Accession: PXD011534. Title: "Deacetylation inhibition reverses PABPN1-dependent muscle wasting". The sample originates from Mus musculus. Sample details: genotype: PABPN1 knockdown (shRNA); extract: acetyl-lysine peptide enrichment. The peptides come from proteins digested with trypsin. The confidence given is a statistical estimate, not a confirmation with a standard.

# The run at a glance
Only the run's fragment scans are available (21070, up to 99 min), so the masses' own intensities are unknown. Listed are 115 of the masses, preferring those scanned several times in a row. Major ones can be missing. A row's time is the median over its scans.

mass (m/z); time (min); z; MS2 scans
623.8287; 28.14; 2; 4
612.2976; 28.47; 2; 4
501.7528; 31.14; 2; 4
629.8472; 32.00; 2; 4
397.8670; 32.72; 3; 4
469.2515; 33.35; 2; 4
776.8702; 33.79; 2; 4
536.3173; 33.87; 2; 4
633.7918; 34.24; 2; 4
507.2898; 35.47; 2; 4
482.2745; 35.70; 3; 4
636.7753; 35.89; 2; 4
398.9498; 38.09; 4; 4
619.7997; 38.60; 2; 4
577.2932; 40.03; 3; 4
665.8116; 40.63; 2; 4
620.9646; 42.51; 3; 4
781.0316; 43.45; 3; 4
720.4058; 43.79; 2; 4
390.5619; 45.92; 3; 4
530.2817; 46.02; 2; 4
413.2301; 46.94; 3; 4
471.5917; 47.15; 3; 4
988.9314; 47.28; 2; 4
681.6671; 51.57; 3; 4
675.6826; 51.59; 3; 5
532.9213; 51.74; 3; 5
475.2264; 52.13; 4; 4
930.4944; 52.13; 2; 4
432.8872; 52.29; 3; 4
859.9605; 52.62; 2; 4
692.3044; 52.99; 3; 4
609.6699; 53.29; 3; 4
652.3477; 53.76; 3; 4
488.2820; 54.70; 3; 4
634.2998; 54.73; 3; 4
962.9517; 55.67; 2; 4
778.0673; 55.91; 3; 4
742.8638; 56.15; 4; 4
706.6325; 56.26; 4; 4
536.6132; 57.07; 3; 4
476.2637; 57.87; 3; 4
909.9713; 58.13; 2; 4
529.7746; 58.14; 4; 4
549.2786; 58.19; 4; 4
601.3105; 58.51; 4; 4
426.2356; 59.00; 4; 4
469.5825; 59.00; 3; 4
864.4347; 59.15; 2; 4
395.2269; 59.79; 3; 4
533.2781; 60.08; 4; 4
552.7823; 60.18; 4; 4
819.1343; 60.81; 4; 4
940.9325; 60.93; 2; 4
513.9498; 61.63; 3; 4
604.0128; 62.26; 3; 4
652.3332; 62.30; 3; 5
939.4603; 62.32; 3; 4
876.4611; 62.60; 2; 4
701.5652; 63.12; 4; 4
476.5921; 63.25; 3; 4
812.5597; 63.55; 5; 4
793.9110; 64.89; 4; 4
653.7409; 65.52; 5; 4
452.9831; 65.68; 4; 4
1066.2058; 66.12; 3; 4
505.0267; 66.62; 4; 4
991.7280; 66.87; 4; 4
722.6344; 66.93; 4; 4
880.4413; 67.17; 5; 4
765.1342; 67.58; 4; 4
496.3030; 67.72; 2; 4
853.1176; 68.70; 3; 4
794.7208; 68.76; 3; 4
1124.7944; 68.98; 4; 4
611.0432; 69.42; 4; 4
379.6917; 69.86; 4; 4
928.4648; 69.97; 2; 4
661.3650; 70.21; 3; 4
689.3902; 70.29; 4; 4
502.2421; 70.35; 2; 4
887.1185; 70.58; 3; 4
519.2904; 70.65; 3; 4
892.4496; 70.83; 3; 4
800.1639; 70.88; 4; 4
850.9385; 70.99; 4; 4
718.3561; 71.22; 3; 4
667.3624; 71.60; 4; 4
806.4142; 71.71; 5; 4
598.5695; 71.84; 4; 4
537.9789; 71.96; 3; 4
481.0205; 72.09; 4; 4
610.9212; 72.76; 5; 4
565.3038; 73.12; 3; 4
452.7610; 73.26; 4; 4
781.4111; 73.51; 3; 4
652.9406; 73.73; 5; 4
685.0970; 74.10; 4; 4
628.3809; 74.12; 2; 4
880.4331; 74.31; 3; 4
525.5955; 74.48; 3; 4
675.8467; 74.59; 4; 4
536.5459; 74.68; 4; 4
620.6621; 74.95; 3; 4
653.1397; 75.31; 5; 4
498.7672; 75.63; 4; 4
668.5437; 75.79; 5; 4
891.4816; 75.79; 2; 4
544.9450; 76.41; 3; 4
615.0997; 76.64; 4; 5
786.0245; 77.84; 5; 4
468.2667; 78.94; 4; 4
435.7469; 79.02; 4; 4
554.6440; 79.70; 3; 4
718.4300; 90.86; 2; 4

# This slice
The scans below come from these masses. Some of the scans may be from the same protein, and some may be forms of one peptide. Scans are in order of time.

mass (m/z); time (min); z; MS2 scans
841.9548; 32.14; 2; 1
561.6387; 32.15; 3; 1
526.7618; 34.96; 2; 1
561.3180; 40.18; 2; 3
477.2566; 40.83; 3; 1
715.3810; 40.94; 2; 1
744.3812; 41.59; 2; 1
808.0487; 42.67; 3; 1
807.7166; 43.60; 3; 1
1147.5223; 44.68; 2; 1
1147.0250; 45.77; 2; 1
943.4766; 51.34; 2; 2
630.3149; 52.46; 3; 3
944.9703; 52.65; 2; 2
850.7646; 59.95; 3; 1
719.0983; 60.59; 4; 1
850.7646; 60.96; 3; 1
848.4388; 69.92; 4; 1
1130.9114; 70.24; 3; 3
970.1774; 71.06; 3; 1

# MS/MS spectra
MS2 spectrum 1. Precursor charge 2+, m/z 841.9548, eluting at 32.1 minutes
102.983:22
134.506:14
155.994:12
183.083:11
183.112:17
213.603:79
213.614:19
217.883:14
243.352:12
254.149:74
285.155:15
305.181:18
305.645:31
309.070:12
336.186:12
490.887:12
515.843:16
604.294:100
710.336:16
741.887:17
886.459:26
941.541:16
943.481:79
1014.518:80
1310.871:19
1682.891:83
Candidates, best first:
1) VTAINK[+42.0106]AGPGKPSDASK, probability 90%
Peak identities:
102.983:22 unassigned
134.506:14 unassigned
155.994:12 unassigned
183.083:11 unassigned
183.112:17 b(2)-H2O
213.603:79 unassigned
213.614:19 unassigned
217.883:14 unassigned
243.352:12 unassigned
254.149:74 b(3)-H2O
285.155:15 int NK[+42.0106]
305.181:18 y(3)
305.645:31 unassigned
309.070:12 unassigned
336.186:12 unassigned
490.887:12 unassigned
515.843:16 unassigned
604.294:100 y(6)
710.336:16 unassigned
741.887:17 unassigned
886.459:26 y(9)
941.541:16 unassigned
943.481:79 y(10)
1014.518:80 y(11)
1310.871:19 unassigned
1682.891:83 p

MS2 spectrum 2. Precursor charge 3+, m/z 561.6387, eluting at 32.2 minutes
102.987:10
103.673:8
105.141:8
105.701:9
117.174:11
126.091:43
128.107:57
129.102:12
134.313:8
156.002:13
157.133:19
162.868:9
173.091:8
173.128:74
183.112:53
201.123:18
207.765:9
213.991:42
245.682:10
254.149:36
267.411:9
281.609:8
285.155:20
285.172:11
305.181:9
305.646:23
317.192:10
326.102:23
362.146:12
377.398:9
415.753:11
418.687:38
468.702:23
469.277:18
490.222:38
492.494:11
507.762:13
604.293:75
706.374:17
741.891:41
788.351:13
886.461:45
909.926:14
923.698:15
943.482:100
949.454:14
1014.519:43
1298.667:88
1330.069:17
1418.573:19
The same neutral mass as scan 1, in a different charge state and at about the same time. Recurring here: scan 1's y(3), y(6), y(9), y(10) and y(11).
Candidates, best first:
1) VTAINK[+42.0106]AGPGKPSDASK, probability 99%
Peak identities:
102.987:10 unassigned
103.673:8 unassigned
105.141:8 unassigned
105.701:9 unassigned
117.174:11 unassigned
126.091:43 imm. K(ac)-NH3
128.107:57 unassigned
129.102:12 y(1)-H2O
134.313:8 unassigned
156.002:13 unassigned
157.133:19 unassigned
162.868:9 unassigned
173.091:8 int TA
173.128:74 a(2)
183.112:53 b(2)-H2O
201.123:18 b(2)
207.765:9 unassigned
213.991:42 unassigned
245.682:10 unassigned
254.149:36 b(3)-H2O
267.411:9 unassigned
281.609:8 unassigned
285.155:20 int NK[+42.0106]
285.172:11 unassigned
305.181:9 y(3)
305.646:23 unassigned
317.192:10 unassigned
326.102:23 unassigned
362.146:12 unassigned
377.398:9 unassigned
415.753:11 unassigned
418.687:38 unassigned
468.702:23 unassigned
469.277:18 int AINK[+42.0106]
490.222:38 unassigned
492.494:11 unassigned
507.762:13 y(11)++
604.293:75 y(6)
706.374:17 y(14)++
741.891:41 y(15)++
788.351:13 unassigned
886.461:45 y(9)
909.926:14 unassigned
923.698:15 unassigned
943.482:100 y(10)
949.454:14 unassigned
1014.519:43 y(11)
1298.667:88 y(13)
1330.069:17 unassigned
1418.573:19 unassigned

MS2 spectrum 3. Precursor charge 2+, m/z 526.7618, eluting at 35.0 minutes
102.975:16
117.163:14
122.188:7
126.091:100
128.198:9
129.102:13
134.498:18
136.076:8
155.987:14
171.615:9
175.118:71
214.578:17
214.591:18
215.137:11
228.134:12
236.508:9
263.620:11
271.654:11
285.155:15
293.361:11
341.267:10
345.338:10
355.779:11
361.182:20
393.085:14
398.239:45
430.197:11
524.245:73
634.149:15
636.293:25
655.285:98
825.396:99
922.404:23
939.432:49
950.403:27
Candidates, best first:
1) INK[+42.0106]MYADR, probability 99%
Peak identities:
102.975:16 unassigned
117.163:14 unassigned
122.188:7 unassigned
126.091:100 imm. K(ac)-NH3
128.198:9 unassigned
129.102:13 unassigned
134.498:18 unassigned
136.076:8 imm. Y
155.987:14 unassigned
171.615:9 unassigned
175.118:71 y(1)
214.578:17 unassigned
214.591:18 unassigned
215.137:11 unassigned
228.134:12 b(2)
236.508:9 unassigned
263.620:11 unassigned
271.654:11 unassigned
285.155:15 int NK[+42.0106]
293.361:11 unassigned
341.267:10 unassigned
345.338:10 unassigned
355.779:11 unassigned
361.182:20 y(3)
393.085:14 unassigned
398.239:45 b(3)
430.197:11 unassigned
524.245:73 y(4)
634.149:15 unassigned
636.293:25 unassigned
655.285:98 y(5)
825.396:99 y(6)
922.404:23 y(7)-NH3
939.432:49 y(7)
950.403:27 unassigned

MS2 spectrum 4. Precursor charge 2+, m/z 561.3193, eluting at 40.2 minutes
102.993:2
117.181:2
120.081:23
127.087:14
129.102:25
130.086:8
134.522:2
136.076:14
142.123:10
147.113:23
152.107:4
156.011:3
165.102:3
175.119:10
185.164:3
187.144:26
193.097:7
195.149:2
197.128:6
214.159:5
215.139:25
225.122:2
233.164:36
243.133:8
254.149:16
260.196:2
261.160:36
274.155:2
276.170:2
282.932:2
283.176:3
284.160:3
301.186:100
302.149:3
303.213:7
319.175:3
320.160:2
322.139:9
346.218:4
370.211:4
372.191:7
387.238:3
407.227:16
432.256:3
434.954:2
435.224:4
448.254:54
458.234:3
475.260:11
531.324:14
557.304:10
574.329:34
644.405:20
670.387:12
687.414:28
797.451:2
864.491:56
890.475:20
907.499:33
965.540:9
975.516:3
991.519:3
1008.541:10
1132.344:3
Candidates, best first:
1) LTGYIVEK[+43.0058]R, probability 30%
2) ITGYLVEK[+43.0058]R, probability 30%
3) ITGYIVEK[+43.0058]R, probability 30%
Peak identities (first sequence):
102.993:2 unassigned
117.181:2 unassigned
120.081:23 unassigned
127.087:14 unassigned
129.102:25 unassigned
130.086:8 unassigned
134.522:2 unassigned
136.076:14 imm. Y
142.123:10 unassigned
147.113:23 unassigned
152.107:4 unassigned
156.011:3 unassigned
165.102:3 unassigned
175.119:10 y(1)
185.164:3 unassigned
187.144:26 a(2)
193.097:7 unassigned
195.149:2 unassigned
197.128:6 b(2)-H2O
214.159:5 unassigned
215.139:25 b(2)
225.122:2 unassigned
233.164:36 unassigned
243.133:8 unassigned
254.149:16 b(3)-H2O
260.196:2 unassigned
261.160:36 unassigned
274.155:2 unassigned
276.170:2 unassigned
282.932:2 unassigned
283.176:3 unassigned
284.160:3 unassigned
301.186:100 unassigned
302.149:3 unassigned
303.213:7 unassigned
319.175:3 unassigned
320.160:2 unassigned
322.139:9 int TGY
346.218:4 y(2)
370.211:4 unassigned
372.191:7 unassigned
387.238:3 unassigned
407.227:16 a(4)
432.256:3 unassigned
434.954:2 unassigned
435.224:4 b(4)
448.254:54 unassigned
458.234:3 y(3)-NH3
475.260:11 y(3)
531.324:14 unassigned
557.304:10 y(4)-NH3
574.329:34 y(4)
644.405:20 unassigned
670.387:12 y(5)-NH3
687.414:28 y(5)
797.451:2 unassigned
864.491:56 unassigned
890.475:20 y(7)-NH3
907.499:33 y(7)
965.540:9 unassigned
975.516:3 unassigned
991.519:3 y(8)-NH3
1008.541:10 y(8)
1132.344:3 unassigned

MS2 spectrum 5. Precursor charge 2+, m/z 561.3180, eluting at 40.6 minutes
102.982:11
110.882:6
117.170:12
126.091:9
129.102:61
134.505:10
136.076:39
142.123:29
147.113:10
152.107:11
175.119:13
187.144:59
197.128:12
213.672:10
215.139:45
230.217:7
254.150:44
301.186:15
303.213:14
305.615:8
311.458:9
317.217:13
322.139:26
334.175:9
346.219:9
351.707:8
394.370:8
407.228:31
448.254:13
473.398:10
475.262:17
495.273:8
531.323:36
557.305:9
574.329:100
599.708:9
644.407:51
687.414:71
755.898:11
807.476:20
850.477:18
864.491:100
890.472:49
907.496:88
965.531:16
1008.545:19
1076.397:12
Candidates, best first:
1) LTGYIVEK[+43.0058]R, probability 30%
2) ITGYLVEK[+43.0058]R, probability 30%
3) ITGYIVEK[+43.0058]R, probability 30%
Peak identities (first sequence):
102.982:11 unassigned
110.882:6 unassigned
117.170:12 unassigned
126.091:9 unassigned
129.102:61 unassigned
134.505:10 unassigned
136.076:39 imm. Y
142.123:29 unassigned
147.113:10 unassigned
152.107:11 unassigned
175.119:13 y(1)
187.144:59 a(2)
197.128:12 b(2)-H2O
213.672:10 unassigned
215.139:45 b(2)
230.217:7 unassigned
254.150:44 b(3)-H2O
301.186:15 unassigned
303.213:14 unassigned
305.615:8 unassigned
311.458:9 unassigned
317.217:13 unassigned
322.139:26 int TGY
334.175:9 int GYI
346.219:9 y(2)
351.707:8 unassigned
394.370:8 unassigned
407.228:31 unassigned
448.254:13 unassigned
473.398:10 unassigned
475.262:17 y(3)
495.273:8 unassigned
531.323:36 unassigned
557.305:9 y(4)-NH3
574.329:100 y(4)
599.708:9 unassigned
644.407:51 unassigned
687.414:71 y(5)
755.898:11 unassigned
807.476:20 unassigned
850.477:18 y(6)
864.491:100 unassigned
890.472:49 y(7)-NH3
907.496:88 y(7)
965.531:16 unassigned
1008.545:19 y(8)
1076.397:12 unassigned

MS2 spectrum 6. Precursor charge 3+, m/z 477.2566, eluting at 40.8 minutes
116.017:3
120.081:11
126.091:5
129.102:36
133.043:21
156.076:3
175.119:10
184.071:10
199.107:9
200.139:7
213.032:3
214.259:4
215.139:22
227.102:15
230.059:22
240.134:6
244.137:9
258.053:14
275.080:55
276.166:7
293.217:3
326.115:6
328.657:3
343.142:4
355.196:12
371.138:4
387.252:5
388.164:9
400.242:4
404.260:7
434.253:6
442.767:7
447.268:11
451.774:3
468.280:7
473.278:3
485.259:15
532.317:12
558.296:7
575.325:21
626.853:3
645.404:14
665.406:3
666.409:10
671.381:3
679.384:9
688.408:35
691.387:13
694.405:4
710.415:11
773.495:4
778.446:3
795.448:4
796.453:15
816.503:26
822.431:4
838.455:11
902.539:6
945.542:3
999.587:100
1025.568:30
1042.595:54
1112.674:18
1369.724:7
Candidates, best first:
1) C[+57.0215]NLPEKLQK[+43.0058]TR, probability 90%
Peak identities:
116.017:3 unassigned
120.081:11 unassigned
126.091:5 unassigned
129.102:36 unassigned
133.043:21 a(1)
156.076:3 unassigned
175.119:10 y(1)
184.071:10 unassigned
199.107:9 unassigned
200.139:7 unassigned
213.032:3 unassigned
214.259:4 unassigned
215.139:22 unassigned
227.102:15 unassigned
230.059:22 unassigned
240.134:6 unassigned
244.137:9 unassigned
258.053:14 b(2)-NH3
275.080:55 b(2)
276.166:7 y(2)
293.217:3 unassigned
326.115:6 unassigned
328.657:3 unassigned
343.142:4 unassigned
355.196:12 int PEK
371.138:4 b(3)-NH3
387.252:5 unassigned
388.164:9 b(3)
400.242:4 y(6)-NH3++
404.260:7 unassigned
434.253:6 unassigned
442.767:7 unassigned
447.268:11 y(3)
451.774:3 unassigned
468.280:7 int LPEK
473.278:3 y(7)++
485.259:15 unassigned
532.317:12 unassigned
558.296:7 y(4)-NH3
575.325:21 y(4)
626.853:3 y(10)-NH3++
645.404:14 unassigned
665.406:3 unassigned
666.409:10 unassigned
671.381:3 y(5)-NH3
679.384:9 unassigned
688.408:35 y(5)
691.387:13 unassigned
694.405:4 unassigned
710.415:11 unassigned
773.495:4 unassigned
778.446:3 unassigned
795.448:4 unassigned
796.453:15 unassigned
816.503:26 y(6)
822.431:4 unassigned
838.455:11 unassigned
902.539:6 unassigned
945.542:3 y(7)
999.587:100 unassigned
1025.568:30 y(8)-NH3
1042.595:54 y(8)
1112.674:18 unassigned
1369.724:7 unassigned

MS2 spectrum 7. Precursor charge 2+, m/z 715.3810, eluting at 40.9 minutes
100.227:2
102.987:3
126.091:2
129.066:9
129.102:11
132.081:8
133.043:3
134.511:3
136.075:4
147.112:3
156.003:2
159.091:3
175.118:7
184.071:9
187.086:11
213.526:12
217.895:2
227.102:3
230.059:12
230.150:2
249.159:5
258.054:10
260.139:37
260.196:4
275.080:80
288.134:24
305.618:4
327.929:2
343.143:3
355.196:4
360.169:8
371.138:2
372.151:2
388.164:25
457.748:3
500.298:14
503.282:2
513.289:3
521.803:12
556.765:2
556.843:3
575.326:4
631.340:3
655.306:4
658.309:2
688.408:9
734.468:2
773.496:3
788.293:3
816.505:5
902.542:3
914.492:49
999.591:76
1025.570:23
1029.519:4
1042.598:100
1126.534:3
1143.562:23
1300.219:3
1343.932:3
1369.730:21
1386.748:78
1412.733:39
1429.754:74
The same neutral mass as scan 6, at another charge and at about the same time. The peaks in common include that scan's b(2), b(3), y(1), y(4), y(5), y(6) and y(8).
Candidates, best first:
1) C[+57.0215]NLPEKLQK[+43.0058]TR, probability 70%
Peak identities:
100.227:2 unassigned
102.987:3 unassigned
126.091:2 unassigned
129.066:9 unassigned
129.102:11 unassigned
132.081:8 unassigned
133.043:3 a(1)
134.511:3 unassigned
136.075:4 unassigned
147.112:3 unassigned
156.003:2 unassigned
159.091:3 unassigned
175.118:7 y(1)
184.071:9 unassigned
187.086:11 unassigned
213.526:12 unassigned
217.895:2 unassigned
227.102:3 unassigned
230.059:12 unassigned
230.150:2 unassigned
249.159:5 unassigned
258.054:10 b(2)-NH3
260.139:37 unassigned
260.196:4 unassigned
275.080:80 b(2)
288.134:24 unassigned
305.618:4 unassigned
327.929:2 unassigned
343.143:3 unassigned
355.196:4 int PEK
360.169:8 a(3)
371.138:2 b(3)-NH3
372.151:2 unassigned
388.164:25 b(3)
457.748:3 unassigned
500.298:14 unassigned
503.282:2 unassigned
513.289:3 y(8)-NH3++
521.803:12 y(8)++
556.765:2 unassigned
556.843:3 unassigned
575.326:4 y(4)
631.340:3 unassigned
655.306:4 unassigned
658.309:2 unassigned
688.408:9 y(5)
734.468:2 unassigned
773.496:3 unassigned
788.293:3 unassigned
816.505:5 y(6)
902.542:3 unassigned
914.492:49 unassigned
999.591:76 unassigned
1025.570:23 y(8)-NH3
1029.519:4 unassigned
1042.598:100 y(8)
1126.534:3 unassigned
1143.562:23 unassigned
1300.219:3 unassigned
1343.932:3 unassigned
1369.730:21 unassigned
1386.748:78 unassigned
1412.733:39 unassigned
1429.754:74 p

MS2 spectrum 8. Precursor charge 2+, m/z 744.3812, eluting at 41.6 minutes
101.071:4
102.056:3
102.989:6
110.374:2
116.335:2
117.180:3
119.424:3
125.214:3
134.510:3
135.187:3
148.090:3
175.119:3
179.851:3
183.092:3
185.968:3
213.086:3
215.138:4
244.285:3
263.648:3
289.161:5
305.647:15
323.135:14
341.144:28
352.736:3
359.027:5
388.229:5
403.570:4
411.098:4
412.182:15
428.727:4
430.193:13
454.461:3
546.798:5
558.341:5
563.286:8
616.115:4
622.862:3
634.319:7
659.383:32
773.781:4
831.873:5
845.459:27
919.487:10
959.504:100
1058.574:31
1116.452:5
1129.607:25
Candidates, best first:
1) ETQAVNWTK[+42.0106]VNR, probability 99%
Peak identities:
101.071:4 imm. Q
102.056:3 a(1)
102.989:6 unassigned
110.374:2 unassigned
116.335:2 unassigned
117.180:3 unassigned
119.424:3 unassigned
125.214:3 unassigned
134.510:3 unassigned
135.187:3 unassigned
148.090:3 unassigned
175.119:3 y(1)
179.851:3 unassigned
183.092:3 unassigned
185.968:3 unassigned
213.086:3 b(2)-H2O
215.138:4 unassigned
244.285:3 unassigned
263.648:3 unassigned
289.161:5 y(2)
305.647:15 unassigned
323.135:14 unassigned
341.144:28 b(3)-H2O
352.736:3 unassigned
359.027:5 unassigned
388.229:5 y(3)
403.570:4 unassigned
411.098:4 unassigned
412.182:15 b(4)-H2O
428.727:4 unassigned
430.193:13 b(4)
454.461:3 unassigned
546.798:5 unassigned
558.341:5 y(4)
563.286:8 unassigned
616.115:4 unassigned
622.862:3 unassigned
634.319:7 unassigned
659.383:32 y(5)
773.781:4 unassigned
831.873:5 unassigned
845.459:27 y(6)
919.487:10 unassigned
959.504:100 y(7)
1058.574:31 y(8)
1116.452:5 unassigned
1129.607:25 y(9)

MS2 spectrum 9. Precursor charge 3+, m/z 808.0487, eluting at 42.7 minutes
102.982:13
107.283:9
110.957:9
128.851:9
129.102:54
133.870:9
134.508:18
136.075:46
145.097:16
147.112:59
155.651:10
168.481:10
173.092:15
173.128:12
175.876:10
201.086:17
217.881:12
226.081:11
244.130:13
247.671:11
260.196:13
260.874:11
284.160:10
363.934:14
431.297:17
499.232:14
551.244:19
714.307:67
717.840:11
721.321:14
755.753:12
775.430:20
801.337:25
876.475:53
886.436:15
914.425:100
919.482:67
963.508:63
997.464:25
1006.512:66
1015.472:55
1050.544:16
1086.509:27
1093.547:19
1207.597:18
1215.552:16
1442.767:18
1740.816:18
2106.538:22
Candidates, best first:
1) KDSGYYSLTAENSSGSDTQK[+43.0058]IK, probability 90%
Peak identities:
102.982:13 unassigned
107.283:9 unassigned
110.957:9 unassigned
128.851:9 unassigned
129.102:54 y(1)-H2O
133.870:9 unassigned
134.508:18 unassigned
136.075:46 imm. Y
145.097:16 int TA-CO
147.112:59 y(1)
155.651:10 unassigned
168.481:10 unassigned
173.092:15 int TA
173.128:12 unassigned
175.876:10 unassigned
201.086:17 int AE
217.881:12 unassigned
226.081:11 unassigned
244.130:13 b(2)
247.671:11 unassigned
260.196:13 y(2)
260.874:11 unassigned
284.160:10 unassigned
363.934:14 unassigned
431.297:17 y(3)
499.232:14 b(9)-H2O++
551.244:19 b(5)
714.307:67 b(6)
717.840:11 unassigned
721.321:14 unassigned
755.753:12 unassigned
775.430:20 y(6)
801.337:25 b(7)
876.475:53 unassigned
886.436:15 unassigned
914.425:100 b(8)
919.482:67 y(8)
963.508:63 unassigned
997.464:25 b(9)-H2O
1006.512:66 y(9)
1015.472:55 b(9)
1050.544:16 unassigned
1086.509:27 b(10)
1093.547:19 y(10)
1207.597:18 y(11)
1215.552:16 b(11)
1442.767:18 unassigned
1740.816:18 unassigned
2106.538:22 unassigned

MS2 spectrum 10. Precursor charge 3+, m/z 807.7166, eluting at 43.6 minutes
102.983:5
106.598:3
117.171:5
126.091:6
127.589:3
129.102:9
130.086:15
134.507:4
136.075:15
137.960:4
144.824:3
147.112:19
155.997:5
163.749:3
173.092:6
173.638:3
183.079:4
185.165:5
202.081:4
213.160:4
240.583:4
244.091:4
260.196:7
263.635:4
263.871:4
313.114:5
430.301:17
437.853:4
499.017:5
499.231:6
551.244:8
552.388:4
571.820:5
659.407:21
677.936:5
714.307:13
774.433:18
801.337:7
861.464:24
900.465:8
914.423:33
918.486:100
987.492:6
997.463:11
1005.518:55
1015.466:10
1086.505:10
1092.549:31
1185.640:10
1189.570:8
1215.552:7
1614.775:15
Compared with scan 9, the neutral mass is about 1.00 Da lighter. The peaks in common include scan 9's b(6), b(7), b(8), b(9), b(10), b(11), y(1) and y(2). Moved by the same mass: that scan's y(3) to 430.301, y(6) to 774.433, y(8) to 918.486, y(9) to 1005.518, y(10) to 1092.549.
Candidates, best first:
1) KDSGYYSLTAENSSGSDTQK[+42.0106]IK, probability 99%
Peak identities:
102.983:5 unassigned
106.598:3 unassigned
117.171:5 unassigned
126.091:6 imm. K(ac)-NH3
127.589:3 unassigned
129.102:9 y(1)-H2O
130.086:15 y(1)-NH3
134.507:4 unassigned
136.075:15 imm. Y
137.960:4 unassigned
144.824:3 unassigned
147.112:19 y(1)
155.997:5 unassigned
163.749:3 unassigned
173.092:6 int TA
173.638:3 unassigned
183.079:4 unassigned
185.165:5 unassigned
202.081:4 int NS
213.160:4 unassigned
240.583:4 unassigned
244.091:4 int EN
260.196:7 y(2)
263.635:4 unassigned
263.871:4 unassigned
313.114:5 unassigned
430.301:17 y(3)
437.853:4 unassigned
499.017:5 unassigned
499.231:6 b(9)-H2O++
551.244:8 b(5)
552.388:4 unassigned
571.820:5 unassigned
659.407:21 y(5)
677.936:5 unassigned
714.307:13 b(6)
774.433:18 y(6)
801.337:7 b(7)
861.464:24 y(7)
900.465:8 unassigned
914.423:33 b(8)
918.486:100 y(8)
987.492:6 unassigned
997.463:11 b(9)-H2O
1005.518:55 y(9)
1015.466:10 b(9)
1086.505:10 b(10)
1092.549:31 y(10)
1185.640:10 unassigned
1189.570:8 y(11)-NH3
1215.552:7 b(11)
1614.775:15 unassigned

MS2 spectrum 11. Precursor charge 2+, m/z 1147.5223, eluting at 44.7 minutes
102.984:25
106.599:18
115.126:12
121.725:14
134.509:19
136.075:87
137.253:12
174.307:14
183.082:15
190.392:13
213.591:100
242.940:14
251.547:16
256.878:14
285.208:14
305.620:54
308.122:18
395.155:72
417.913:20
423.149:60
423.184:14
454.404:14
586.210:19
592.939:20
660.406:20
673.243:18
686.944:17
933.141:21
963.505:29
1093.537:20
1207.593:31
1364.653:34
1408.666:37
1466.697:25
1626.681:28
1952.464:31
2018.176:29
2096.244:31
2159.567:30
Candidates, best first:
1) DSGYYSLTAENSSGSDTQK[+43.0058]IK, probability 20%
2) DSGYYSLTAENSSGSDTQKIK[+43.0058], probability 15%
Peak identities (first sequence):
102.984:25 unassigned
106.599:18 unassigned
115.126:12 unassigned
121.725:14 unassigned
134.509:19 unassigned
136.075:87 imm. Y
137.253:12 unassigned
174.307:14 unassigned
183.082:15 unassigned
190.392:13 unassigned
213.591:100 unassigned
242.940:14 unassigned
251.547:16 unassigned
256.878:14 unassigned
285.208:14 unassigned
305.620:54 unassigned
308.122:18 int SGY
395.155:72 a(4)
417.913:20 unassigned
423.149:60 b(4)
423.184:14 unassigned
454.404:14 unassigned
586.210:19 b(5)
592.939:20 unassigned
660.406:20 y(5)
673.243:18 b(6)
686.944:17 unassigned
933.141:21 unassigned
963.505:29 unassigned
1093.537:20 y(10)
1207.593:31 y(11)
1364.653:34 unassigned
1408.666:37 unassigned
1466.697:25 unassigned
1626.681:28 unassigned
1952.464:31 unassigned
2018.176:29 unassigned
2096.244:31 unassigned
2159.567:30 unassigned

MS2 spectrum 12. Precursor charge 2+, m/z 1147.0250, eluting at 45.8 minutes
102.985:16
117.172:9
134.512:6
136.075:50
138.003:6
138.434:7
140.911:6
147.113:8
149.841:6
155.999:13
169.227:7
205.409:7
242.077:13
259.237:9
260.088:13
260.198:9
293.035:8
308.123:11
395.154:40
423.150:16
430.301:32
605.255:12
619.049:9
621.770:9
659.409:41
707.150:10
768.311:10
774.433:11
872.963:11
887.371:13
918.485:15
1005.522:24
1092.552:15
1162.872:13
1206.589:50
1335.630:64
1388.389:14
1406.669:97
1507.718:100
Relative to scan 10, this peptide measures about 128.09 Da lighter. The peaks in common include scan 10's y(1), y(2), y(3), y(5), y(6), y(8), y(9) and y(10). Moved by the same mass: scan 10's b(5) to 423.150 (b(4) here), b(9) to 887.371 (b(8) here).
Candidates, best first:
1) DSGYYSLTAENSSGSDTQK[+42.0106]IK, probability 99%
Peak identities:
102.985:16 unassigned
117.172:9 unassigned
134.512:6 unassigned
136.075:50 imm. Y
138.003:6 unassigned
138.434:7 unassigned
140.911:6 unassigned
147.113:8 y(1)
149.841:6 unassigned
155.999:13 unassigned
169.227:7 unassigned
205.409:7 unassigned
242.077:13 b(3)-H2O
259.237:9 unassigned
260.088:13 b(3)
260.198:9 y(2)
293.035:8 unassigned
308.123:11 int SGY
395.154:40 a(4)
423.150:16 b(4)
430.301:32 y(3)
605.255:12 unassigned
619.049:9 unassigned
621.770:9 unassigned
659.409:41 y(5)
707.150:10 unassigned
768.311:10 b(7)-H2O
774.433:11 y(6)
872.963:11 unassigned
887.371:13 b(8)
918.485:15 y(8)
1005.522:24 y(9)
1092.552:15 y(10)
1162.872:13 unassigned
1206.589:50 y(11)
1335.630:64 y(12)
1388.389:14 unassigned
1406.669:97 y(13)
1507.718:100 y(14)

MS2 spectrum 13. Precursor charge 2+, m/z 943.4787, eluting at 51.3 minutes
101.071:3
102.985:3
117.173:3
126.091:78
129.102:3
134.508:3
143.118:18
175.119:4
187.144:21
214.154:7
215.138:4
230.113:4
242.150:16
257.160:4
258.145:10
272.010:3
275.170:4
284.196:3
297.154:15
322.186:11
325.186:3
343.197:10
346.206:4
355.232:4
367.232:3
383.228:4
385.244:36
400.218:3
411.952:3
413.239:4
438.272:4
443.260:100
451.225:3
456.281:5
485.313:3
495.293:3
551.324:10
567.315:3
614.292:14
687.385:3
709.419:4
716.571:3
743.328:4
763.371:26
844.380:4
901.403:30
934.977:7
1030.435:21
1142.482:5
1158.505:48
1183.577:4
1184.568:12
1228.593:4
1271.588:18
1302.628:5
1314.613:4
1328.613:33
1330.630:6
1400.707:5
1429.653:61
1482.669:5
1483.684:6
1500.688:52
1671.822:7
Candidates, best first:
1) TLK[+42.0106]ATGLQEGTEYEFR with an M+1 precursor, probability 90%
Peak identities:
101.071:3 imm. Q
102.985:3 unassigned
117.173:3 unassigned
126.091:78 imm. K(ac)-NH3
129.102:3 unassigned
134.508:3 unassigned
143.118:18 imm. K(ac)
175.119:4 y(1)
187.144:21 a(2)
214.154:7 int K[+42.0106]A-CO
215.138:4 b(2)
230.113:4 int ATG
242.150:16 int K[+42.0106]A
257.160:4 unassigned
258.145:10 unassigned
272.010:3 unassigned
275.170:4 unassigned
284.196:3 int LK[+42.0106]
297.154:15 unassigned
322.186:11 y(2)
325.186:3 int K[+42.0106]AT-H2O
343.197:10 int K[+42.0106]AT
346.206:4 unassigned
355.232:4 int LK[+42.0106]A
367.232:3 b(3)-H2O
383.228:4 unassigned
385.244:36 b(3)
400.218:3 int K[+42.0106]ATG
411.952:3 unassigned
413.239:4 unassigned
438.272:4 b(4)-H2O
443.260:100 unassigned
451.225:3 y(3)
456.281:5 b(4)
485.313:3 unassigned
495.293:3 unassigned
551.324:10 unassigned
567.315:3 unassigned
614.292:14 y(4)
687.385:3 unassigned
709.419:4 b(7)-H2O
716.571:3 unassigned
743.328:4 y(5)
763.371:26 unassigned
844.380:4 y(6)
901.403:30 y(7)
934.977:7 unassigned
1030.435:21 unassigned
1142.482:5 unassigned
1158.505:48 y(9)
1183.577:4 unassigned
1184.568:12 unassigned
1228.593:4 unassigned
1271.588:18 y(10)
1302.628:5 unassigned
1314.613:4 unassigned
1328.613:33 y(11)
1330.630:6 unassigned
1400.707:5 unassigned
1429.653:61 y(12)
1482.669:5 y(13)-H2O
1483.684:6 y(13)-H2O 13C
1500.688:52 y(13)
1671.822:7 unassigned

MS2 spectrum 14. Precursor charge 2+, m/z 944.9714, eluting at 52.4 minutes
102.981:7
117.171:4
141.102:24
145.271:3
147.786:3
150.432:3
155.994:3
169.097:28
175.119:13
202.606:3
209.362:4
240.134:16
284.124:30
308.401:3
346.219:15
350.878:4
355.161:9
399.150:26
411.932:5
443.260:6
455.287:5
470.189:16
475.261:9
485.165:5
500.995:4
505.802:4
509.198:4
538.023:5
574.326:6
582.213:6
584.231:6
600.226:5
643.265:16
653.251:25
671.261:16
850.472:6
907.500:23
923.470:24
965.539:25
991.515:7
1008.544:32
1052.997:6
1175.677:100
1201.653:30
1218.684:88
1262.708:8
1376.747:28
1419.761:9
Candidates, best first:
1) APADDGGSPITGYLVEK[+43.0058]R, probability 90%
Peak identities:
102.981:7 unassigned
117.171:4 unassigned
141.102:24 a(2)
145.271:3 unassigned
147.786:3 unassigned
150.432:3 unassigned
155.994:3 unassigned
169.097:28 b(2)
175.119:13 y(1)
202.606:3 unassigned
209.362:4 unassigned
240.134:16 b(3)
284.124:30 int PAD
308.401:3 unassigned
346.219:15 y(2)
350.878:4 unassigned
355.161:9 b(4)
399.150:26 int PADD
411.932:5 unassigned
443.260:6 unassigned
455.287:5 unassigned
470.189:16 b(5)
475.261:9 y(3)
485.165:5 unassigned
500.995:4 unassigned
505.802:4 unassigned
509.198:4 b(6)-H2O
538.023:5 unassigned
574.326:6 y(4)
582.213:6 unassigned
584.231:6 b(7)
600.226:5 unassigned
643.265:16 a(8)
653.251:25 b(8)-H2O
671.261:16 b(8)
850.472:6 y(6)
907.500:23 y(7)
923.470:24 unassigned
965.539:25 unassigned
991.515:7 y(8)-NH3
1008.544:32 y(8)
1052.997:6 unassigned
1175.677:100 unassigned
1201.653:30 y(10)-NH3
1218.684:88 y(10)
1262.708:8 unassigned
1376.747:28 unassigned
1419.761:9 y(13)

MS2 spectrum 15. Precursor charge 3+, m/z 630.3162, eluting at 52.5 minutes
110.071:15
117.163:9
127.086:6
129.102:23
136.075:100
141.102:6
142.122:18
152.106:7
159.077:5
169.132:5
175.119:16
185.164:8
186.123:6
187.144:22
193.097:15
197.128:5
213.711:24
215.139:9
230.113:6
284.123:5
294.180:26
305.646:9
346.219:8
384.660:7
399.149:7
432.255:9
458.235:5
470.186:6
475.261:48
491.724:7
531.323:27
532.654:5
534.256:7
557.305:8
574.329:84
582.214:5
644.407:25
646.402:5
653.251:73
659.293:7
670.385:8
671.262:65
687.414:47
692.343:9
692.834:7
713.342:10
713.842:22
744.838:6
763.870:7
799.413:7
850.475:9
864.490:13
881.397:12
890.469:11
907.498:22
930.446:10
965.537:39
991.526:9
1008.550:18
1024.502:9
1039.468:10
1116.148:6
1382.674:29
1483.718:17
The same neutral mass as scan 14, at another charge and at about the same time. Recurring here: that scan's b(8), y(1), y(2), y(3), y(4), y(6), y(7) and y(8).
Candidates, best first:
1) APADDGGSPITGYLVEK[+43.0058]R, probability 90%
Peak identities:
110.071:15 unassigned
117.163:9 unassigned
127.086:6 unassigned
129.102:23 unassigned
136.075:100 imm. Y
141.102:6 a(2)
142.122:18 unassigned
152.106:7 unassigned
159.077:5 int TG
169.132:5 unassigned
175.119:16 y(1)
185.164:8 unassigned
186.123:6 unassigned
187.144:22 int IT-CO
193.097:15 unassigned
197.128:5 int IT-H2O
213.711:24 unassigned
215.139:9 int IT
230.113:6 unassigned
284.123:5 int PAD
294.180:26 unassigned
305.646:9 unassigned
346.219:8 y(2)
384.660:7 unassigned
399.149:7 int PADD
432.255:9 unassigned
458.235:5 y(3)-NH3
470.186:6 b(5)
475.261:48 y(3)
491.724:7 unassigned
531.323:27 unassigned
532.654:5 unassigned
534.256:7 unassigned
557.305:8 y(4)-NH3
574.329:84 y(4)
582.214:5 unassigned
644.407:25 unassigned
646.402:5 unassigned
653.251:73 b(8)-H2O
659.293:7 unassigned
670.385:8 y(5)-NH3
671.262:65 b(8)
687.414:47 y(5)
692.343:9 unassigned
692.834:7 unassigned
713.342:10 unassigned
713.842:22 unassigned
744.838:6 unassigned
763.870:7 unassigned
799.413:7 unassigned
850.475:9 y(6)
864.490:13 unassigned
881.397:12 b(10)
890.469:11 y(7)-NH3
907.498:22 y(7)
930.446:10 unassigned
965.537:39 unassigned
991.526:9 y(8)-NH3
1008.550:18 y(8)
1024.502:9 unassigned
1039.468:10 b(12)
1116.148:6 unassigned
1382.674:29 unassigned
1483.718:17 unassigned

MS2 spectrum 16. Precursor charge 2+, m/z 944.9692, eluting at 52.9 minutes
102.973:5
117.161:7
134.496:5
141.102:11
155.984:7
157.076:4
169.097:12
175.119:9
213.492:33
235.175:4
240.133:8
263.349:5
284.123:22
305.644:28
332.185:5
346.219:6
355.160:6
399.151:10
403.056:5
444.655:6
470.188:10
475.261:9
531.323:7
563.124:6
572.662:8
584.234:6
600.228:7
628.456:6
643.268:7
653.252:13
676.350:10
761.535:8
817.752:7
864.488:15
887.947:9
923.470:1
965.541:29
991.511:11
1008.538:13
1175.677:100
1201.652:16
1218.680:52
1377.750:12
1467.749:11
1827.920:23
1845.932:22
The same neutral mass as scan 15, in a different charge state and at about the same time. Recurring here: that scan's b(5), y(1), y(2), y(3) and y(8).
Candidates, best first:
1) APADDGGSPITGYLVEK[+43.0058]R, probability 80%
Peak identities:
102.973:5 unassigned
117.161:7 unassigned
134.496:5 unassigned
141.102:11 a(2)
155.984:7 unassigned
157.076:4 unassigned
169.097:12 b(2)
175.119:9 y(1)
213.492:33 unassigned
235.175:4 unassigned
240.133:8 b(3)
263.349:5 unassigned
284.123:22 int PAD
305.644:28 unassigned
332.185:5 unassigned
346.219:6 y(2)
355.160:6 b(4)
399.151:10 int PADD
403.056:5 unassigned
444.655:6 unassigned
470.188:10 b(5)
475.261:9 y(3)
531.323:7 unassigned
563.124:6 unassigned
572.662:8 unassigned
584.234:6 b(7)
600.228:7 unassigned
628.456:6 unassigned
643.268:7 unassigned
653.252:13 b(8)-H2O
676.350:10 unassigned
761.535:8 unassigned
817.752:7 unassigned
864.488:15 unassigned
887.947:9 unassigned
923.470:1 unassigned
965.541:29 unassigned
991.511:11 y(8)-NH3
1008.538:13 y(8)
1175.677:100 unassigned
1201.652:16 y(10)-NH3
1218.680:52 y(10)
1377.750:12 unassigned
1467.749:11 unassigned
1827.920:23 unassigned
1845.932:22 unassigned

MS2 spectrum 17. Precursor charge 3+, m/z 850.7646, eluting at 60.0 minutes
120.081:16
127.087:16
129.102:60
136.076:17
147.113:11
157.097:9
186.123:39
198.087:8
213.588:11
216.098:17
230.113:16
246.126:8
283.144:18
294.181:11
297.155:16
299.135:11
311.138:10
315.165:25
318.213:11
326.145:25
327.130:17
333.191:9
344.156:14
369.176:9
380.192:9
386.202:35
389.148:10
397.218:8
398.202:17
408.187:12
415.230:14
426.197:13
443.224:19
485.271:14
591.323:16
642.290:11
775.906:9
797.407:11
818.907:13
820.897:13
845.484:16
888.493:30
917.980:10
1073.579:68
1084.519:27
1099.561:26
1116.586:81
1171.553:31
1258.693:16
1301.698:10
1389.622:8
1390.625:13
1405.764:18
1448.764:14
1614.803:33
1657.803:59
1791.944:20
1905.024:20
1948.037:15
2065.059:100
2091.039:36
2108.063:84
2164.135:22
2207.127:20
Candidates, best first:
1) AGTNVC[+57.0215]LDATVFGKPMPTVSWK[+43.0058]K, probability 90%
Peak identities:
120.081:16 imm. F
127.087:16 unassigned
129.102:60 y(1)-H2O
136.076:17 unassigned
147.113:11 y(1)
157.097:9 unassigned
186.123:39 unassigned
198.087:8 unassigned
213.588:11 unassigned
216.098:17 unassigned
230.113:16 b(3)
246.126:8 unassigned
283.144:18 unassigned
294.181:11 unassigned
297.155:16 int TNV-H2O
299.135:11 unassigned
311.138:10 unassigned
315.165:25 int TNV
318.213:11 y(2)
326.145:25 b(4)-H2O
327.130:17 b(4)-NH3
333.191:9 int FGK
344.156:14 b(4)
369.176:9 unassigned
380.192:9 unassigned
386.202:35 unassigned
389.148:10 int C[+57.0215]LD
397.218:8 unassigned
398.202:17 unassigned
408.187:12 unassigned
415.230:14 a(5)
426.197:13 b(5)-NH3
443.224:19 b(5)
485.271:14 unassigned
591.323:16 y(4)
642.290:11 unassigned
775.906:9 unassigned
797.407:11 unassigned
818.907:13 unassigned
820.897:13 unassigned
845.484:16 unassigned
888.493:30 y(7)
917.980:10 y(16)++
1073.579:68 unassigned
1084.519:27 unassigned
1099.561:26 y(9)-NH3
1116.586:81 y(9)
1171.553:31 unassigned
1258.693:16 unassigned
1301.698:10 y(11)
1389.622:8 unassigned
1390.625:13 unassigned
1405.764:18 unassigned
1448.764:14 y(12)
1614.803:33 unassigned
1657.803:59 unassigned
1791.944:20 unassigned
1905.024:20 unassigned
1948.037:15 y(17)
2065.059:100 unassigned
2091.039:36 y(18)-NH3
2108.063:84 y(18)
2164.135:22 unassigned
2207.127:20 y(19)

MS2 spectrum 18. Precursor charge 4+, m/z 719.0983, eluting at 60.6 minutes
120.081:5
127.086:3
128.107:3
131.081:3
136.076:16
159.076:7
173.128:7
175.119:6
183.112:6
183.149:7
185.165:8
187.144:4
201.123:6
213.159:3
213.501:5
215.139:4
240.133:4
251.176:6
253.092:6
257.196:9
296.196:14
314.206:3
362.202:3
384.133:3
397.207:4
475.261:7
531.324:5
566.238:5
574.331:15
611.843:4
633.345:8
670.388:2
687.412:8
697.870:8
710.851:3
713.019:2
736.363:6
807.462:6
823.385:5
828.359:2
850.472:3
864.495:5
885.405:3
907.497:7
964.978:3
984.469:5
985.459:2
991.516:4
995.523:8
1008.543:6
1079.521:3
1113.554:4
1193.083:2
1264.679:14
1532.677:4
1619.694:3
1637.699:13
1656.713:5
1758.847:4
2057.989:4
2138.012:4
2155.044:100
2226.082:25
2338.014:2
Candidates, best first:
1) DHMTVSWKAPADDGGSPITGYLVEK[+43.0058]R, probability 40%
Peak identities:
120.081:5 unassigned
127.086:3 unassigned
128.107:3 unassigned
131.081:3 unassigned
136.076:16 imm. Y
159.076:7 unassigned
173.128:7 unassigned
175.119:6 y(1)
183.112:6 unassigned
183.149:7 unassigned
185.165:8 unassigned
187.144:4 unassigned
201.123:6 unassigned
213.159:3 unassigned
213.501:5 unassigned
215.139:4 unassigned
240.133:4 int APA
251.176:6 unassigned
253.092:6 b(2)
257.196:9 unassigned
296.196:14 unassigned
314.206:3 unassigned
362.202:3 unassigned
384.133:3 b(3)
397.207:4 unassigned
475.261:7 y(3)
531.324:5 unassigned
566.238:5 b(5)-H2O
574.331:15 y(4)
611.843:4 unassigned
633.345:8 unassigned
670.388:2 y(5)-NH3
687.412:8 y(5)
697.870:8 unassigned
710.851:3 unassigned
713.019:2 unassigned
736.363:6 unassigned
807.462:6 unassigned
823.385:5 unassigned
828.359:2 b(16)++
850.472:3 y(6)
864.495:5 unassigned
885.405:3 unassigned
907.497:7 y(7)
964.978:3 unassigned
984.469:5 unassigned
985.459:2 b(8)
991.516:4 y(8)-NH3
995.523:8 unassigned
1008.543:6 y(8)
1079.521:3 unassigned
1113.554:4 unassigned
1193.083:2 unassigned
1264.679:14 unassigned
1532.677:4 unassigned
1619.694:3 unassigned
1637.699:13 b(16)-H2O
1656.713:5 unassigned
1758.847:4 unassigned
2057.989:4 unassigned
2138.012:4 unassigned
2155.044:100 unassigned
2226.082:25 unassigned
2338.014:2 unassigned

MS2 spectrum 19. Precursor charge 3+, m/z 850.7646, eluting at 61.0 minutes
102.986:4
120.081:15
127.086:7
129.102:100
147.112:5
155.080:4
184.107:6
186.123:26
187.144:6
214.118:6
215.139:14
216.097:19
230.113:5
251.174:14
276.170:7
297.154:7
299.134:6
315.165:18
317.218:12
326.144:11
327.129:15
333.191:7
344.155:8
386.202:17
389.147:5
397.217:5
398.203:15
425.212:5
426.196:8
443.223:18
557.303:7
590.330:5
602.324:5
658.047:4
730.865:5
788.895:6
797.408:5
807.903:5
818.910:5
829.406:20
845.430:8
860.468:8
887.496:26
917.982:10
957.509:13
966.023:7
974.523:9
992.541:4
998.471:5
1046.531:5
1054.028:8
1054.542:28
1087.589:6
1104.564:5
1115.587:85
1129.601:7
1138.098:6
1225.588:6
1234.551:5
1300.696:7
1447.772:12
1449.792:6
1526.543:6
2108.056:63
Candidates, best first:
1) AGTNVC[+57.0215]LDATVFGKPMPTVSWK[+42.0106]K with an M+1 precursor, probability 90%
Peak identities:
102.986:4 unassigned
120.081:15 imm. F
127.086:7 unassigned
129.102:100 y(1)-H2O
147.112:5 y(1)
155.080:4 unassigned
184.107:6 unassigned
186.123:26 unassigned
187.144:6 unassigned
214.118:6 unassigned
215.139:14 unassigned
216.097:19 unassigned
230.113:5 b(3)
251.174:14 unassigned
276.170:7 unassigned
297.154:7 int TNV-H2O
299.134:6 unassigned
315.165:18 int TNV
317.218:12 y(2)
326.144:11 b(4)-H2O
327.129:15 b(4)-NH3
333.191:7 int FGK
344.155:8 b(4)
386.202:17 unassigned
389.147:5 int C[+57.0215]LD
397.217:5 unassigned
398.203:15 unassigned
425.212:5 b(5)-H2O
426.196:8 b(5)-NH3
443.223:18 b(5)
557.303:7 unassigned
590.330:5 y(4)
602.324:5 unassigned
658.047:4 unassigned
730.865:5 unassigned
788.895:6 unassigned
797.408:5 unassigned
807.903:5 unassigned
818.910:5 unassigned
829.406:20 unassigned
845.430:8 unassigned
860.468:8 unassigned
887.496:26 y(7)
917.982:10 unassigned
957.509:13 unassigned
966.023:7 unassigned
974.523:9 unassigned
992.541:4 unassigned
998.471:5 unassigned
1046.531:5 unassigned
1054.028:8 y(18)++
1054.542:28 unassigned
1087.589:6 unassigned
1104.564:5 unassigned
1115.587:85 y(9)
1129.601:7 unassigned
1138.098:6 unassigned
1225.588:6 unassigned
1234.551:5 unassigned
1300.696:7 y(11)
1447.772:12 y(12)
1449.792:6 unassigned
1526.543:6 unassigned
2108.056:63 unassigned

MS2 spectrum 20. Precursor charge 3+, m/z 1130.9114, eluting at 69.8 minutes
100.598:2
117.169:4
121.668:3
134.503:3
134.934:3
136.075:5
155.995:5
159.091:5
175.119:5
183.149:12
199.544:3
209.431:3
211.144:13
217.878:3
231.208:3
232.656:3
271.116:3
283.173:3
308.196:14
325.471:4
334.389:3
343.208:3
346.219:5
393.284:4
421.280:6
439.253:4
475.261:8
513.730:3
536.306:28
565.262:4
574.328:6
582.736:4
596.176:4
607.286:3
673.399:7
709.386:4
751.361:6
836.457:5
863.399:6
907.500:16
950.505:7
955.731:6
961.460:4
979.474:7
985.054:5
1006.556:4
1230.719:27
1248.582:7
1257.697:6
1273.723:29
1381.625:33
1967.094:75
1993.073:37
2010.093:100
Candidates, best first:
1) EVSKDSAYVTWDPPIIDGGSPIINYVVEK[+43.0058]R, probability 40%
Peak identities:
100.598:2 unassigned
117.169:4 unassigned
121.668:3 unassigned
134.503:3 unassigned
134.934:3 unassigned
136.075:5 imm. Y
155.995:5 unassigned
159.091:5 imm. W
175.119:5 y(1)
183.149:12 int PI-CO
199.544:3 unassigned
209.431:3 unassigned
211.144:13 int PI
217.878:3 unassigned
231.208:3 unassigned
232.656:3 unassigned
271.116:3 unassigned
283.173:3 unassigned
308.196:14 int PPI
325.471:4 unassigned
334.389:3 unassigned
343.208:3 unassigned
346.219:5 y(2)
393.284:4 unassigned
421.280:6 int PPII
439.253:4 int PIID
475.261:8 y(3)
513.730:3 unassigned
536.306:28 int PPIID
565.262:4 unassigned
574.328:6 y(4)
582.736:4 unassigned
596.176:4 unassigned
607.286:3 unassigned
673.399:7 y(5)
709.386:4 y(12)++
751.361:6 unassigned
836.457:5 y(6)
863.399:6 unassigned
907.500:16 unassigned
950.505:7 y(7)
955.731:6 unassigned
961.460:4 b(9)-H2O
979.474:7 b(9)
985.054:5 unassigned
1006.556:4 unassigned
1230.719:27 unassigned
1248.582:7 b(11)-H2O
1257.697:6 unassigned
1273.723:29 y(10)
1381.625:33 b(12)
1967.094:75 unassigned
1993.073:37 y(18)-NH3
2010.093:100 y(18)

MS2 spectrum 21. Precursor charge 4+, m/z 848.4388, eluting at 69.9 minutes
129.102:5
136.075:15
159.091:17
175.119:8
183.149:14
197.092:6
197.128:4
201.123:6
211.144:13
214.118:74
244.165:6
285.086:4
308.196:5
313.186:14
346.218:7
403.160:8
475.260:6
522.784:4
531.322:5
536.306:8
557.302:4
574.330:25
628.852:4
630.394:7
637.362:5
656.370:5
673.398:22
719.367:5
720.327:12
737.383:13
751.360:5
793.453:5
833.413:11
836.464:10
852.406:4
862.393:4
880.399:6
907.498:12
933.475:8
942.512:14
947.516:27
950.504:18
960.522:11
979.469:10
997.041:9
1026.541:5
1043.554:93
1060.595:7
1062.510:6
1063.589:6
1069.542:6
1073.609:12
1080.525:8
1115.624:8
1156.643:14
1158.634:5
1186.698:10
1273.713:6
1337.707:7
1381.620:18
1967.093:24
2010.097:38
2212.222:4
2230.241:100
Candidates, best first:
1) EVSKDSAYVTWDPPIIDGGSPIINYVVEK[+43.0058]R, probability 40%
Peak identities:
129.102:5 unassigned
136.075:15 imm. Y
159.091:17 y(3)+++
175.119:8 y(1)
183.149:14 unassigned
197.092:6 unassigned
197.128:4 unassigned
201.123:6 a(2)
211.144:13 unassigned
214.118:74 unassigned
244.165:6 unassigned
285.086:4 unassigned
308.196:5 int PPI
313.186:14 unassigned
346.218:7 y(2)
403.160:8 int TWD
475.260:6 y(3)
522.784:4 unassigned
531.322:5 unassigned
536.306:8 int PPIID
557.302:4 y(4)-NH3
574.330:25 y(4)
628.852:4 y(10)-NH3++
630.394:7 unassigned
637.362:5 y(10)++
656.370:5 y(5)-NH3
673.398:22 y(5)
719.367:5 unassigned
720.327:12 unassigned
737.383:13 unassigned
751.360:5 unassigned
793.453:5 unassigned
833.413:11 unassigned
836.464:10 y(6)
852.406:4 a(8)
862.393:4 b(8)-H2O
880.399:6 b(8)
907.498:12 unassigned
933.475:8 y(7)-NH3
942.512:14 unassigned
947.516:27 unassigned
950.504:18 y(7)
960.522:11 unassigned
979.469:10 b(9)
997.041:9 y(18)-NH3++
1026.541:5 unassigned
1043.554:93 unassigned
1060.595:7 unassigned
1062.510:6 b(10)-H2O
1063.589:6 y(8)
1069.542:6 unassigned
1073.609:12 unassigned
1080.525:8 b(10)
1115.624:8 unassigned
1156.643:14 unassigned
1158.634:5 unassigned
1186.698:10 unassigned
1273.713:6 y(10)
1337.707:7 y(23)++
1381.620:18 b(12)
1967.093:24 unassigned
2010.097:38 y(18)
2212.222:4 unassigned
2230.241:100 unassigned

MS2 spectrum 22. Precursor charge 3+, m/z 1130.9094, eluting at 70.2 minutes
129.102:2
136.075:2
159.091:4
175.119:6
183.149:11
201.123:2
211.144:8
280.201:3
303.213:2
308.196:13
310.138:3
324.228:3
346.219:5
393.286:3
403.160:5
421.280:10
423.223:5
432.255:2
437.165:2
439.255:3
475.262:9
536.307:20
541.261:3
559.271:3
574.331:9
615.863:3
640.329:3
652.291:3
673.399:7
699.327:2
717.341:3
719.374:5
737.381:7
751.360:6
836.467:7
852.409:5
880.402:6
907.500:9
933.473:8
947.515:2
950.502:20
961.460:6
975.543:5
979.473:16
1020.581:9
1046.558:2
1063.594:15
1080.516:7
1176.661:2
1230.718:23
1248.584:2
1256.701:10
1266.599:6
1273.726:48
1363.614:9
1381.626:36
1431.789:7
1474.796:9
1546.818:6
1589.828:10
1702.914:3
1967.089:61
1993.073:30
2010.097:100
Candidates, best first:
1) EVSKDSAYVTWDPPIIDGGSPIINYVVEK[+43.0058]R, probability 90%
Peak identities:
129.102:2 unassigned
136.075:2 imm. Y
159.091:4 imm. W
175.119:6 y(1)
183.149:11 int PI-CO
201.123:2 a(2)
211.144:8 int PI
280.201:3 unassigned
303.213:2 unassigned
308.196:13 int PPI
310.138:3 int DPP
324.228:3 int PII
346.219:5 y(2)
393.286:3 unassigned
403.160:5 int TWD
421.280:10 int PPII
423.223:5 int DPPI
432.255:2 unassigned
437.165:2 int DSAY
439.255:3 int PIID
475.262:9 y(3)
536.307:20 int PPIID
541.261:3 b(5)-H2O
559.271:3 b(5)
574.331:9 y(4)
615.863:3 unassigned
640.329:3 unassigned
652.291:3 unassigned
673.399:7 y(5)
699.327:2 b(7)-H2O
717.341:3 b(7)
719.374:5 unassigned
737.381:7 unassigned
751.360:6 unassigned
836.467:7 y(6)
852.409:5 a(8)
880.402:6 b(8)
907.500:9 unassigned
933.473:8 y(7)-NH3
947.515:2 unassigned
950.502:20 y(7)
961.460:6 b(9)-H2O
975.543:5 unassigned
979.473:16 b(9)
1020.581:9 unassigned
1046.558:2 y(8)-NH3
1063.594:15 y(8)
1080.516:7 b(10)
1176.661:2 unassigned
1230.718:23 unassigned
1248.584:2 b(11)-H2O
1256.701:10 y(10)-NH3
1266.599:6 b(11)
1273.726:48 y(10)
1363.614:9 b(12)-H2O
1381.626:36 b(12)
1431.789:7 unassigned
1474.796:9 y(13)
1546.818:6 unassigned
1589.828:10 y(14)
1702.914:3 y(15)
1967.089:61 unassigned
1993.073:30 y(18)-NH3
2010.097:100 y(18)

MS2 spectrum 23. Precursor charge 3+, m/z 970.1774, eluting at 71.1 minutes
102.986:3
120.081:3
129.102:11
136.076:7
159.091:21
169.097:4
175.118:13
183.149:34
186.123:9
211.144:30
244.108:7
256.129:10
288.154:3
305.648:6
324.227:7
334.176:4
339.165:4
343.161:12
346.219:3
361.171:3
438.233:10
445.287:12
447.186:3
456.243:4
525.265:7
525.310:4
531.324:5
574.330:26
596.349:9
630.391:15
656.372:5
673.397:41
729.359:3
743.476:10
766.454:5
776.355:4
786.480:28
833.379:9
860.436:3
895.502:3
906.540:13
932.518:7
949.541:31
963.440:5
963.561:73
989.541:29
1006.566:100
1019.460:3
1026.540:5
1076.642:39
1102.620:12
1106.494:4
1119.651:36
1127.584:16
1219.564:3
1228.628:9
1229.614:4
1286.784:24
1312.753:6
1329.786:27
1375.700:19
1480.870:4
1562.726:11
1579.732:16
Candidates, best first:
1) SSVSLSWGKPAYDGGSPIIGYLVEVK[+43.0058]R, probability 40%
Peak identities:
102.986:3 unassigned
120.081:3 unassigned
129.102:11 unassigned
136.076:7 imm. Y
159.091:21 imm. W
169.097:4 int PA
175.118:13 y(1)
183.149:34 int PI-CO
186.123:9 int GK
211.144:30 int PI
244.108:7 int WG
256.129:10 b(3)-H2O
288.154:3 int SLS
305.648:6 unassigned
324.227:7 int PII
334.176:4 int IGY
339.165:4 unassigned
343.161:12 b(4)-H2O
346.219:3 y(2)
361.171:3 b(4)
438.233:10 unassigned
445.287:12 y(3)
447.186:3 int PAYD
456.243:4 b(5)-H2O
525.265:7 unassigned
525.310:4 unassigned
531.324:5 unassigned
574.330:26 y(4)
596.349:9 unassigned
630.391:15 unassigned
656.372:5 y(5)-NH3
673.397:41 y(5)
729.359:3 b(7)-H2O
743.476:10 unassigned
766.454:5 unassigned
776.355:4 unassigned
786.480:28 y(6)
833.379:9 unassigned
860.436:3 unassigned
895.502:3 unassigned
906.540:13 unassigned
932.518:7 y(7)-NH3
949.541:31 y(7)
963.440:5 unassigned
963.561:73 unassigned
989.541:29 y(8)-NH3
1006.566:100 y(8)
1019.460:3 unassigned
1026.540:5 unassigned
1076.642:39 unassigned
1102.620:12 y(9)-NH3
1106.494:4 unassigned
1119.651:36 y(9)
1127.584:16 unassigned
1219.564:3 unassigned
1228.628:9 unassigned
1229.614:4 unassigned
1286.784:24 unassigned
1312.753:6 y(11)-NH3
1329.786:27 y(11)
1375.700:19 unassigned
1480.870:4 unassigned
1562.726:11 unassigned
1579.732:16 b(16)

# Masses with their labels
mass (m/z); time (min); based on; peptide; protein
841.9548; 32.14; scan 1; VTAINK[+42.0106]AGPGKPSDASK; Ttn
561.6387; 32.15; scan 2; VTAINK[+42.0106]AGPGKPSDASK; Ttn
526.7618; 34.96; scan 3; INK[+42.0106]MYADR; Ttn
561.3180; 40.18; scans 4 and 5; LTGYIVEK[+43.0058]R (I or L uncertain); Ttn
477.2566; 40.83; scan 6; C[+57.0215]NLPEKLQK[+43.0058]TR; Ttn
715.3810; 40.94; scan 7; C[+57.0215]NLPEKLQK[+43.0058]TR (uncertain); Ttn, if the peptide is right
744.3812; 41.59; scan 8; ETQAVNWTK[+42.0106]VNR; Ttn
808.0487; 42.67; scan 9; KDSGYYSLTAENSSGSDTQK[+43.0058]IK; Ttn
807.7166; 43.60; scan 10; KDSGYYSLTAENSSGSDTQK[+42.0106]IK; Ttn
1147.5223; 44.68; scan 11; DSGYYSLTAENSSGSDTQK[+43.0058]IK (only a guess); Ttn, if the peptide is right
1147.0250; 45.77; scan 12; DSGYYSLTAENSSGSDTQK[+42.0106]IK; Ttn
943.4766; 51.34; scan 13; TLK[+42.0106]ATGLQEGTEYEFR with an M+1 precursor; Ttn
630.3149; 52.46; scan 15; APADDGGSPITGYLVEK[+43.0058]R; Ttn
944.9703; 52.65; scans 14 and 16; APADDGGSPITGYLVEK[+43.0058]R; Ttn
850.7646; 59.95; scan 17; AGTNVC[+57.0215]LDATVFGKPMPTVSWK[+43.0058]K; Ttn
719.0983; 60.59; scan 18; DHMTVSWKAPADDGGSPITGYLVEK[+43.0058]R (only a guess); Ttn, if the peptide is right
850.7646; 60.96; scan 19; AGTNVC[+57.0215]LDATVFGKPMPTVSWK[+42.0106]K with an M+1 precursor; Ttn
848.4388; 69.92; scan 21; EVSKDSAYVTWDPPIIDGGSPIINYVVEK[+43.0058]R (only a guess); Ttn, if the peptide is right
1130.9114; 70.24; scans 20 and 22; EVSKDSAYVTWDPPIIDGGSPIINYVVEK[+43.0058]R; Ttn
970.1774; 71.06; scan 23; SSVSLSWGKPAYDGGSPIIGYLVEVK[+43.0058]R (only a guess); Ttn, if the peptide is right

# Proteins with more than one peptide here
- Scans 1, 2, 3, 4, 5, 6, 8, 9, 10, 12, 13, 14, 15, 17, 19 and 22: 11 peptides of Titin (Ttn, A2ASS6). These scans cover residues 20753-20774, 21098-21120, 21186-21193, 21299-21328, 21335-21367, 21427-21437 and 21586-21615 of its 35213 residues. Scans 7, 11, 16, 18, 20, 21 and 23 may belong here too.